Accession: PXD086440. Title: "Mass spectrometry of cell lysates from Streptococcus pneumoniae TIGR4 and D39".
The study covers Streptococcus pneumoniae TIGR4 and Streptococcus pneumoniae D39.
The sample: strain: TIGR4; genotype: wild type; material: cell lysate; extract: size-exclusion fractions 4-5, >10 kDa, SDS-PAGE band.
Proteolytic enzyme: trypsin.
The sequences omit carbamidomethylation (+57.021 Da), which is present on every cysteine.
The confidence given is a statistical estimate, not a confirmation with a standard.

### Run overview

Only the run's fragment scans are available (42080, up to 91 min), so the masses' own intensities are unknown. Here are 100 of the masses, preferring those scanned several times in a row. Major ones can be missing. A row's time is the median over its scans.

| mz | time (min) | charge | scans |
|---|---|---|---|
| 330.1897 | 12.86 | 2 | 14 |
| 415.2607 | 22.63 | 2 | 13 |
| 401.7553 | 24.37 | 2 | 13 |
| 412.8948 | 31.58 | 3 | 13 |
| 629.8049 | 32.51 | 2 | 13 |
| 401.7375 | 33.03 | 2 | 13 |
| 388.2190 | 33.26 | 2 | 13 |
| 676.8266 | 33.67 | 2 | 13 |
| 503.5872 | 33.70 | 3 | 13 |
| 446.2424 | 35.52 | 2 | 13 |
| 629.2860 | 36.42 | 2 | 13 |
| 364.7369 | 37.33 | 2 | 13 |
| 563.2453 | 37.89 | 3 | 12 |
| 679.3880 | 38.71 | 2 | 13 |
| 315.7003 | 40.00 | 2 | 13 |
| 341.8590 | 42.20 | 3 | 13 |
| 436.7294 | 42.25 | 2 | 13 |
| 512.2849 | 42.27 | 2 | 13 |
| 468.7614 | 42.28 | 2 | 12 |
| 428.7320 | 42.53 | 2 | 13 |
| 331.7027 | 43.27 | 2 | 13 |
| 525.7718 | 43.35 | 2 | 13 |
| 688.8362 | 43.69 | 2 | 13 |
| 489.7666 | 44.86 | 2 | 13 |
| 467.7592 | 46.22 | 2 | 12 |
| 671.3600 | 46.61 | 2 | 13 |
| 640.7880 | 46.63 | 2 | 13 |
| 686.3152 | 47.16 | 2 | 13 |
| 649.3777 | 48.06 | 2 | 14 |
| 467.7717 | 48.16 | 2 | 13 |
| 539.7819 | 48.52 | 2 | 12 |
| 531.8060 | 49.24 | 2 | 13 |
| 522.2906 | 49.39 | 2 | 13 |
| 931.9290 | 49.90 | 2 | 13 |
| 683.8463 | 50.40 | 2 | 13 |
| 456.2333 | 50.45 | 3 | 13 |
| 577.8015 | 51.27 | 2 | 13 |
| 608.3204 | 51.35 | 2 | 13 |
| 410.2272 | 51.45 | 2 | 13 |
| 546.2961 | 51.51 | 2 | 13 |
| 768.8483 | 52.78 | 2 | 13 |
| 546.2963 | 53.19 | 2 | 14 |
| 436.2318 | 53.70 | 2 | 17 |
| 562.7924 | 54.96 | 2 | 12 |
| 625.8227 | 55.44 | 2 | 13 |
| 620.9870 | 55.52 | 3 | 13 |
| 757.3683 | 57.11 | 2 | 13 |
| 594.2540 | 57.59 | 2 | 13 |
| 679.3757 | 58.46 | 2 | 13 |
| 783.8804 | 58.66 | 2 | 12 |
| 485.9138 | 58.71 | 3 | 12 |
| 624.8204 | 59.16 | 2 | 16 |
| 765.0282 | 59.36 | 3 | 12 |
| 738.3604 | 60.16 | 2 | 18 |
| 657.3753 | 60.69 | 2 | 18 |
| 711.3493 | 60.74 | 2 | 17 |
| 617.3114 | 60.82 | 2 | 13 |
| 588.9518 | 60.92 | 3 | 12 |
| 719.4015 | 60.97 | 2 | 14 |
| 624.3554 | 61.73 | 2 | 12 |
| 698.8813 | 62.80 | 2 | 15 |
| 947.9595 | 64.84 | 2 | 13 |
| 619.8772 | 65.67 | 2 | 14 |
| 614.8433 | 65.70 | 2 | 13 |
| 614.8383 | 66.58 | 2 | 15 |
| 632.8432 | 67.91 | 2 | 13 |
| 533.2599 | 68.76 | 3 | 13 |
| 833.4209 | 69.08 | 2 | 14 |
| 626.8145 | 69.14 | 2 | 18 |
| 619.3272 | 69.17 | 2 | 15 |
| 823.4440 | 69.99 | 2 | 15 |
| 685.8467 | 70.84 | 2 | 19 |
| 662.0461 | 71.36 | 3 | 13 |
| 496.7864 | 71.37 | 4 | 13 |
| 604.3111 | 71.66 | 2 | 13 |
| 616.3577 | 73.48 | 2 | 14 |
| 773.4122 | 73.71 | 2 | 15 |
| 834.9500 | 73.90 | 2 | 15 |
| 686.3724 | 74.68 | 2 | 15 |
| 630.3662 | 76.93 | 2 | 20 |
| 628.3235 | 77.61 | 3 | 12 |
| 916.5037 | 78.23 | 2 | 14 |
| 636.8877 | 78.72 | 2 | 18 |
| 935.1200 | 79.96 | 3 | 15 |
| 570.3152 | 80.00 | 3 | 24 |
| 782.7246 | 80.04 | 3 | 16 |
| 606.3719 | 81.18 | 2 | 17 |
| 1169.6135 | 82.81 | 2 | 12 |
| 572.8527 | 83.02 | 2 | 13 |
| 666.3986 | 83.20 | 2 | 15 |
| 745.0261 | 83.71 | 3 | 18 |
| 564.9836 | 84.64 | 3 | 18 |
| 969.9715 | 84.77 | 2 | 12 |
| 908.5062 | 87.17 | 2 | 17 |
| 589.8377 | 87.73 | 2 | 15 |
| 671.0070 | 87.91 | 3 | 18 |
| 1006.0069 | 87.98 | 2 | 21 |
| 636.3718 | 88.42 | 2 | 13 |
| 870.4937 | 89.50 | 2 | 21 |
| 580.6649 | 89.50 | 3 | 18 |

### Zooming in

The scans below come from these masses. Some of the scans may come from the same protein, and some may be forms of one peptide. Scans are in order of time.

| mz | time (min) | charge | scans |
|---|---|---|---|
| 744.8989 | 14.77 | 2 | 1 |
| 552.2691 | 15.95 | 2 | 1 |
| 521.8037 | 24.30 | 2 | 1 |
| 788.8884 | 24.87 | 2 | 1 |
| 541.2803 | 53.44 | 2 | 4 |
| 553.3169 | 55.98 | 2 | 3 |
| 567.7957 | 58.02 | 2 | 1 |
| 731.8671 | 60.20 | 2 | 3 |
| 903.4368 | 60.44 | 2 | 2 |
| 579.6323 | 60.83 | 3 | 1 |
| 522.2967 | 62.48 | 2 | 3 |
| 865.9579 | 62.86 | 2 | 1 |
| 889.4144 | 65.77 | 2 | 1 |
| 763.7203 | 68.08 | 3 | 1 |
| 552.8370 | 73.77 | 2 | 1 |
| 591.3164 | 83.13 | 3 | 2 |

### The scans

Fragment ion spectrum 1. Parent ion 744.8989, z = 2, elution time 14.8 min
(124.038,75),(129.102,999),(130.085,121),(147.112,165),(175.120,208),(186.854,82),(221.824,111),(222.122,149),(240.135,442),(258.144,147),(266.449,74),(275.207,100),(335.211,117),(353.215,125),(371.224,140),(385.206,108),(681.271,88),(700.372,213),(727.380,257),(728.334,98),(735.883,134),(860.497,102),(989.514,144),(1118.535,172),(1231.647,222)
Peptide candidates:
#1 EKLEEENQTLKK, 0.99
Protein: Chromosome partition protein Smc (smc, A0A0H2UQ93)
Fragment ions:
147.112  y1
275.207  y2
860.497  y7
989.514  y8
1231.647  y10
258.144  b2
371.224  b3
129.102  y1-H2O
130.085  y1-NH3
240.135  b2-H2O
353.215  b3-H2O
735.883  p-H2O++

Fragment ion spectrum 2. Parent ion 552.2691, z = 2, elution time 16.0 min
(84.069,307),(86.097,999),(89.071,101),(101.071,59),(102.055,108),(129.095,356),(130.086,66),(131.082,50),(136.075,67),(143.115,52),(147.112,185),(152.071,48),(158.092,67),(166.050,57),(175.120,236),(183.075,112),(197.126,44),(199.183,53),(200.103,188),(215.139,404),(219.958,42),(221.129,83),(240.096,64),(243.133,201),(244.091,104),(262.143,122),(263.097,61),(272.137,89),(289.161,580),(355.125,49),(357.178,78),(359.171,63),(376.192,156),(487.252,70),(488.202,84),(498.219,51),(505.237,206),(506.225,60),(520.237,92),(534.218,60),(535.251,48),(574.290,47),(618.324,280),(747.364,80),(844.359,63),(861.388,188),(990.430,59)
Peptide candidates:
#1 IENELENSR, 0.99
Protein: Chromosome partition protein Smc (smc, A0A0H2UQ93)
Fragment ions:
175.120  y1
376.192  y3
505.237  y4
618.324  y5
747.364  y6
243.133  b2
357.178  b3
158.092  y1-NH3
359.171  y3-NH3
488.202  y4-NH3
215.139  a2
244.091  int(EN)
86.097  Imm-L/I
102.055  Imm-E

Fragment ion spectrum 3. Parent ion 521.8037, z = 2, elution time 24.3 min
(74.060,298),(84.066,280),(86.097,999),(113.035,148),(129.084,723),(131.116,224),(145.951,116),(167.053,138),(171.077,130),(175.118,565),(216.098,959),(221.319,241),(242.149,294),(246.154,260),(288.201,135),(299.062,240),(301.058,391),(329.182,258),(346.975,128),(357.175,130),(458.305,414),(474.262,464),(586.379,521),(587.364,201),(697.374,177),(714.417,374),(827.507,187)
Peptide candidates:
#1 TNLQQGLIR, 0.99
Protein: Chromosome partition protein Smc (smc, A0A0H2UQ93)
Fragment ions:
175.118  y1
288.201  y2
458.305  y4
586.379  y5
714.417  y6
827.507  y7
216.098  b2
329.182  b3
74.060  a1
242.149  int(LQ)
86.097  Imm-L/I

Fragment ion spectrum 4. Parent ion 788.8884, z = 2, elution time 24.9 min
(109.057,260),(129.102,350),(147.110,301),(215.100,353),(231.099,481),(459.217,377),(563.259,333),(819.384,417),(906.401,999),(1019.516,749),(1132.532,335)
Peptide candidates:
#1 VDTELLSQQAEESK, 0.90
Protein: Chromosome partition protein Smc (smc, A0A0H2UQ93)
Fragment ions:
147.110  y1
563.259  y5
819.384  y7
906.401  y8
1019.516  y9
215.100  b2
129.102  y1-H2O

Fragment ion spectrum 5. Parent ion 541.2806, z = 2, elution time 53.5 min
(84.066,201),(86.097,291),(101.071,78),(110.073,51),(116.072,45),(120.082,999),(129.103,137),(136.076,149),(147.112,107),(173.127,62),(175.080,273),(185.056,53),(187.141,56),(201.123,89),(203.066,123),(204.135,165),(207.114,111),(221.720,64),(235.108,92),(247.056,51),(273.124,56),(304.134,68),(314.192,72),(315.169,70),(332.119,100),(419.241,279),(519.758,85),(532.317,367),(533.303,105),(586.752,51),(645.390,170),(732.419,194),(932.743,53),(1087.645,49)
Peptide candidates:
#1 DSFSIISQGK, 0.99
Protein: Chromosome partition protein Smc (smc, A0A0H2UQ93)
Fragment ions:
147.112  y1
204.135  y2
532.317  y5
645.390  y6
732.419  y7
203.066  b2
129.103  y1-H2O
315.169  y3-NH3
314.192  y6-H2O++
185.056  b2-H2O
332.119  b3-H2O
173.127  int(SI-CO)
201.123  int(SI)
207.114  int(SF-CO)
235.108  int(SF)
86.097  Imm-L/I
101.071  Imm-Q
120.082  Imm-F

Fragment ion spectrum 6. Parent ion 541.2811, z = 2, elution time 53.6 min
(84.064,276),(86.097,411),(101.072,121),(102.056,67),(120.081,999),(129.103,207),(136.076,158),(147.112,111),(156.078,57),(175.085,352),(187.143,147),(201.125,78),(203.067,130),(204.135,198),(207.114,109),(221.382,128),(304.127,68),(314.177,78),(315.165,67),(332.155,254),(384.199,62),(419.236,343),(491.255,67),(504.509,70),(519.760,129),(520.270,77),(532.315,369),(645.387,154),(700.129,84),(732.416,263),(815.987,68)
The same precursor as scan 5 and at about the same time. Recurring here: scan 5's b2, y1, y2, y5, y6 and y7.
Peptide candidates:
#1 DSFSIISQGK, 0.99
Protein: Chromosome partition protein Smc (smc, A0A0H2UQ93)
Fragment ions:
147.112  y1
204.135  y2
532.315  y5
645.387  y6
732.416  y7
203.067  b2
129.103  y1-H2O
315.165  y3-NH3
201.125  int(SI)
86.097  Imm-L/I
101.072  Imm-Q
120.081  Imm-F

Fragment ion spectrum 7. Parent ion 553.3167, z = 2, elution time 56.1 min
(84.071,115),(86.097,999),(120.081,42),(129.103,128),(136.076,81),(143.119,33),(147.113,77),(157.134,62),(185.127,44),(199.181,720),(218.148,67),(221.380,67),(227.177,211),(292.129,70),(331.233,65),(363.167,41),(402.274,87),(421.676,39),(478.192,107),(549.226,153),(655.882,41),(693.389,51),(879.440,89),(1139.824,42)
Peptide candidates:
#1 LLADYQAIAK, 0.99
Protein: Chromosome partition protein Smc (smc, A0A0H2UQ93)
Fragment ions:
147.113  y1
218.148  y2
331.233  y3
402.274  y4
693.389  y6
879.440  y8
227.177  b2
129.103  y1-H2O
199.181  a2
157.134  int(LA-CO)
185.127  int(LA)
292.129  int(YQ)
363.167  int(YQA)
478.192  int(ADYQ)
86.097  Imm-L/I
136.076  Imm-Y

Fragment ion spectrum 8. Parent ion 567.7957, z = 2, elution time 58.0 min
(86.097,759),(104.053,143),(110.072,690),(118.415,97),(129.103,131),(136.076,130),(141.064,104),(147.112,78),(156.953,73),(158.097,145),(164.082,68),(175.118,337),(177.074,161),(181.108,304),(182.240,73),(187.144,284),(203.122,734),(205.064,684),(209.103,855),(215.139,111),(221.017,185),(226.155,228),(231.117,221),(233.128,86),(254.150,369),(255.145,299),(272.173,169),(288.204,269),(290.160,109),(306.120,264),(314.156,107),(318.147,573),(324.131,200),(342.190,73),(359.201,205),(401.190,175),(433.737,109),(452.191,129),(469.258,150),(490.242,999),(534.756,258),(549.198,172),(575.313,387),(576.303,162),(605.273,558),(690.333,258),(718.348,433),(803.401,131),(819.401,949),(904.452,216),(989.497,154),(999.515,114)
Peptide candidates:
#1 MVTLDGTELR, 0.99
Protein: Chromosome partition protein Smc (smc, A0A0H2UQ93)
Fragment ions:
175.118  y1
288.204  y2
575.313  y5
690.333  y6
231.117  b2
718.348  b7
314.156  b3-H2O
203.122  a2
86.097  Imm-L/I
104.053  Imm-M
Likely interfering peptide: M(ox)GLTLDMSPR/2 at m/z 568.78, with b2 205.064, y2 272.173, b3 318.147, y3 359.201, y4 490.242, y5 605.273, y7 819.401

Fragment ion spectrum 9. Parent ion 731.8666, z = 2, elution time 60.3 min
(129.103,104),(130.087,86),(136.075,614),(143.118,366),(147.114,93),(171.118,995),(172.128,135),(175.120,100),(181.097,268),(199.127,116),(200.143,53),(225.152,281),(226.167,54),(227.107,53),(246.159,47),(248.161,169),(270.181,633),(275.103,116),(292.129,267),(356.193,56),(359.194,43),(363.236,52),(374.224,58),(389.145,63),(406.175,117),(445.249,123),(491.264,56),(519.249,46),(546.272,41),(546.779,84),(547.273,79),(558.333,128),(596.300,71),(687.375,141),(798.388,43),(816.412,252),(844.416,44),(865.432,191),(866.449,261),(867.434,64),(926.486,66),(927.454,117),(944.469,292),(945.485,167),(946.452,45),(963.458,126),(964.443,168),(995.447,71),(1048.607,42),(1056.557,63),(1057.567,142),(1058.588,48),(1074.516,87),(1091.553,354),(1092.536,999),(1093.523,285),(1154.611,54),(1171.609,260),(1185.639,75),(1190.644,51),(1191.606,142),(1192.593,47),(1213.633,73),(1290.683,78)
Peptide candidates:
#1 YQNLQEELAQAR, 0.99
Protein: Chromosome partition protein Smc (smc, A0A0H2UQ93)
Fragment ions:
175.120  y1
246.159  y2
445.249  y4
558.333  y5
687.375  y6
816.412  y7
944.469  y8
1057.567  y9
1171.609  y10
292.129  b2
406.175  b3
519.249  b4
926.486  y8-H2O
927.454  y8-NH3
275.103  b2-NH3
389.145  b3-NH3
356.193  int(QNL)
136.075  Imm-Y

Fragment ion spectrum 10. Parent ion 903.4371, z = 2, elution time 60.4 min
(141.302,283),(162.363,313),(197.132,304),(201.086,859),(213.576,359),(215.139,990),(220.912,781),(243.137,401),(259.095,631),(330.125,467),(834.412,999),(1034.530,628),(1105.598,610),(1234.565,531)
Peptide candidates:
#1 EIAEEEASLGSEEATLK, 0.60
Protein: Chromosome partition protein Smc (smc, A0A0H2UQ93), if the peptide is right
Fragment ions:
834.412  y8
1034.530  y10
243.137  b2
215.139  a2

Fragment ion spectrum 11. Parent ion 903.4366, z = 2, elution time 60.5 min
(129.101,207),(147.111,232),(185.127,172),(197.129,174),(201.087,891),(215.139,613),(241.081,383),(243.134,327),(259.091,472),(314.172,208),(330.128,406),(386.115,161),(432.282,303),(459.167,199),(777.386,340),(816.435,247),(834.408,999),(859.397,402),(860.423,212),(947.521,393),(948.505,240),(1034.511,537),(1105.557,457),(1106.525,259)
Peptide candidates:
#1 EIAEEEASLGSEEATLK, 0.99
Protein: Chromosome partition protein Smc (smc, A0A0H2UQ93)
Fragment ions:
147.111  y1
432.282  y4
777.386  y7
834.408  y8
947.521  y9
1034.511  y10
1105.557  y11
243.134  b2
314.172  b3
129.101  y1-H2O
215.139  a2
185.127  int(IA)
201.087  int(AE)
241.081  int(EE-H2O)
259.091  int(EE)
330.128  int(AEE)
459.167  int(AEEE)

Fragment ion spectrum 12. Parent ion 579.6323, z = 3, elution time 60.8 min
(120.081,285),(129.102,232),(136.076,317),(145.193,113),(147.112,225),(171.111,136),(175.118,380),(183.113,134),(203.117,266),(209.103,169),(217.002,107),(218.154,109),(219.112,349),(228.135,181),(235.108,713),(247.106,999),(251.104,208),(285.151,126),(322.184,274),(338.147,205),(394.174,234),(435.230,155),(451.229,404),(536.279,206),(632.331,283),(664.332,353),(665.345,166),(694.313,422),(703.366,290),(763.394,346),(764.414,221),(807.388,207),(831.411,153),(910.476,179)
Peptide candidates:
#1 AHELENLNLAEQEVK, 0.99
Protein: Chromosome partition protein Smc (smc, A0A0H2UQ93)
Fragment ions:
147.112  y1
632.331  y5
703.366  y6
209.103  b2
338.147  b3
451.229  b4
694.313  b6
807.388  b7
129.102  y1-H2O

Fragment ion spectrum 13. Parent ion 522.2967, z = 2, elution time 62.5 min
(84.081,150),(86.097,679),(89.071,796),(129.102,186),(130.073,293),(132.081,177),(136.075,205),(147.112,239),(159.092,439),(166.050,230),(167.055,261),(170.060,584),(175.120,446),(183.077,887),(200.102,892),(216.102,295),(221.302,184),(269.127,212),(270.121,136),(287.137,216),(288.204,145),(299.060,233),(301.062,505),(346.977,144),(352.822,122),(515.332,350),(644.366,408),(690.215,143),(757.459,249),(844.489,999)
Peptide candidates:
#1 AQSLENILR, 0.99
Protein: Chromosome partition protein Smc (smc, A0A0H2UQ93)
Fragment ions:
175.120  y1
288.204  y2
515.332  y4
644.366  y5
757.459  y6
844.489  y7
200.102  b2
287.137  b3
183.077  b2-NH3
269.127  b3-H2O
86.097  Imm-L/I

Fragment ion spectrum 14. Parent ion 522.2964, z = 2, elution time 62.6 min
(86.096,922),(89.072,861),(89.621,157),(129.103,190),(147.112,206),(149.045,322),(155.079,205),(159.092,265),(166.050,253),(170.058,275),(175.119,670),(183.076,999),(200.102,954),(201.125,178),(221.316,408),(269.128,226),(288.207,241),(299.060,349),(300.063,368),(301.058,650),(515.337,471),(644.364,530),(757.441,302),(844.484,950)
The same precursor as scan 13 and at about the same time. The peaks in common include scan 13's b2, y1, y2, y4, y5 and y7.
Peptide candidates:
#1 AQSLENILR, 0.99
Protein: Chromosome partition protein Smc (smc, A0A0H2UQ93)
Fragment ions:
175.119  y1
288.207  y2
515.337  y4
644.364  y5
844.484  y7
200.102  b2
183.076  b2-NH3
269.128  b3-H2O
201.125  int(SL)
86.096  Imm-L/I

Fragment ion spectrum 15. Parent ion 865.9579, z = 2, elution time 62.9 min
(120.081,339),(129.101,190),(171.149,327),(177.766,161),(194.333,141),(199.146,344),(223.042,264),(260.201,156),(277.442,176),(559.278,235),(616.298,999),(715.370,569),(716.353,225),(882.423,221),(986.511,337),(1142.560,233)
Peptide candidates:
#1 VVFDQGVTAVVGPNGSGK, 0.90
Protein: Chromosome partition protein Smc (smc, A0A0H2UQ93)
Fragment ions:
559.278  y6
616.298  y7
715.370  y8
986.511  y11
199.146  b2
129.101  y1-H2O
171.149  a2
120.081  Imm-F

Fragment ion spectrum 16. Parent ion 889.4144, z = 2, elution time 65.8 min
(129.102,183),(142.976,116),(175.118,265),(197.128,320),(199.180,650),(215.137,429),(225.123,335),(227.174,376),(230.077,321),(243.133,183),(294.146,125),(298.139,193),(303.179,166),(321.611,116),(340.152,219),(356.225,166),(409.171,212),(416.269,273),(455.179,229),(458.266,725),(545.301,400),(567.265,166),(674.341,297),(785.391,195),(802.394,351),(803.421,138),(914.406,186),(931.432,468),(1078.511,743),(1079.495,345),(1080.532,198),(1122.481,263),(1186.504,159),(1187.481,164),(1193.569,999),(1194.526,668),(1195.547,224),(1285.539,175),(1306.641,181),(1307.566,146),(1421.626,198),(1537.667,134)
Peptide candidates:
#1 ELDNLDFEQEEIQR, 0.99
Protein: Chromosome partition protein Smc (smc, A0A0H2UQ93)
Fragment ions:
175.118  y1
303.179  y2
416.269  y3
545.301  y4
674.341  y5
802.394  y6
931.432  y7
1078.511  y8
1306.641  y10
243.133  b2
785.391  y6-NH3
914.406  y7-NH3
225.123  b2-H2O
340.152  b3-H2O
455.179  b4-NH3
567.265  b5-H2O
215.137  a2

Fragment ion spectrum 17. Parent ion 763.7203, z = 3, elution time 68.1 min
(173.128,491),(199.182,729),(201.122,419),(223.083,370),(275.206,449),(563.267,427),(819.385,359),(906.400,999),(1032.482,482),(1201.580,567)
Against scan 4, this peptide measures about 712.38 Da heavier. The peaks in common include that scan's y5, y7 and y8.
Peptide candidates:
#1 IDNLEKVDTELLSQQAEESK, 0.60
Protein: Chromosome partition protein Smc (smc, A0A0H2UQ93), if the peptide is right
Fragment ions:
563.267  y5
819.385  y7
906.400  y8
201.122  a2

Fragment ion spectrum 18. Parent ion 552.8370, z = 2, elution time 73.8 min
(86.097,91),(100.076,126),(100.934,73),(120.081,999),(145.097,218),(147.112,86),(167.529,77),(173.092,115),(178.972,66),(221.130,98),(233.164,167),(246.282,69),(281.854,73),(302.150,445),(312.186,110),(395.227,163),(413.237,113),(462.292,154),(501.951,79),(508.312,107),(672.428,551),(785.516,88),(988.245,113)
Peptide candidates:
#1 ATFLPLTTIK, 0.99
Protein: Chromosome partition protein Smc (smc, A0A0H2UQ93)
Fragment ions:
147.112  y1
462.292  y4
672.428  y6
785.516  y7
173.092  b2
508.312  y9-H2O++
302.150  b3-H2O
145.097  a2
413.237  int(PLTT)
86.097  Imm-L/I
120.081  Imm-F

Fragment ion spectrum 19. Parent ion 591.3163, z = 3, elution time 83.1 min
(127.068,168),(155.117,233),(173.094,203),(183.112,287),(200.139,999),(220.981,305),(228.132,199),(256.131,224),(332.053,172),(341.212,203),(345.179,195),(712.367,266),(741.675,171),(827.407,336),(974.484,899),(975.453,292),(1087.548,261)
Peptide candidates:
#1 NLLATTAIFDTVEHAR, 0.90
Protein: Chromosome partition protein Smc (smc, A0A0H2UQ93)
Fragment ions:
712.367  y6
827.407  y7
974.484  y8
1087.548  y9
228.132  b2
341.212  b3
200.139  a2

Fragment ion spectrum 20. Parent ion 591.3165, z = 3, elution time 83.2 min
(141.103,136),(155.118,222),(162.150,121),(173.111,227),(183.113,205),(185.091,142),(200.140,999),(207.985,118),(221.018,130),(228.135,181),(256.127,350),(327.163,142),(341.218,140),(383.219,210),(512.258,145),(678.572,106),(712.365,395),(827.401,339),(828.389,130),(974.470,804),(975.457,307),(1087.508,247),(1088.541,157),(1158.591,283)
The same precursor as scan 19 and at about the same time. Recurring here: that scan's b2, b3, y7 and y8.
Peptide candidates:
#1 NLLATTAIFDTVEHAR, 0.99
Protein: Chromosome partition protein Smc (smc, A0A0H2UQ93)
Fragment ions:
383.219  y3
512.258  y4
827.401  y7
974.470  y8
1158.591  y10
228.135  b2
341.218  b3
200.140  a2

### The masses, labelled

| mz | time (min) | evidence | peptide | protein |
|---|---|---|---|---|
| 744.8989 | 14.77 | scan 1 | EKLEEENQTLKK | smc |
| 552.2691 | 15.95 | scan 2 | IENELENSR | smc |
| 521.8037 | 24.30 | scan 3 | TNLQQGLIR | smc |
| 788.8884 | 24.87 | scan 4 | VDTELLSQQAEESK | smc |
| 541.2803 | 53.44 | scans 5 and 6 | DSFSIISQGK | smc |
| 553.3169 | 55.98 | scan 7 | LLADYQAIAK | smc |
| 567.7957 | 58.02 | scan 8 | MVTLDGTELR | smc |
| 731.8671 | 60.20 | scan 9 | YQNLQEELAQAR | smc |
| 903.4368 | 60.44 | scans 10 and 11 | EIAEEEASLGSEEATLK | smc |
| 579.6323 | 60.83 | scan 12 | AHELENLNLAEQEVK | smc |
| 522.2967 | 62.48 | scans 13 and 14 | AQSLENILR | smc |
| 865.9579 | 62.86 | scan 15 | VVFDQGVTAVVGPNGSGK | smc |
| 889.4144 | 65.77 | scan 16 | ELDNLDFEQEEIQR | smc |
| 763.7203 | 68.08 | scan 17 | IDNLEKVDTELLSQQAEESK (uncertain) | smc, if the peptide is right |
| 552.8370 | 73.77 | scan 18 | ATFLPLTTIK | smc |
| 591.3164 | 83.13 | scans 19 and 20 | NLLATTAIFDTVEHAR | smc |

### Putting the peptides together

- Scans 1, 2, 3, 4, 5, 6, 7, 8, 9, 11, 12, 13, 14, 15, 16, 18, 19 and 20: 15 peptides of Chromosome partition protein Smc (smc, A0A0H2UQ93). These scans cover residues 20-37, 136-145, 263-274, 402-410, 451-460, 490-498, 572-581, 619-634, 646-655, 683-699, 801-812, 835-848, 860-873, 877-885 and 954-968 of its 1179 residues. Scans 10 and 17 may belong here too.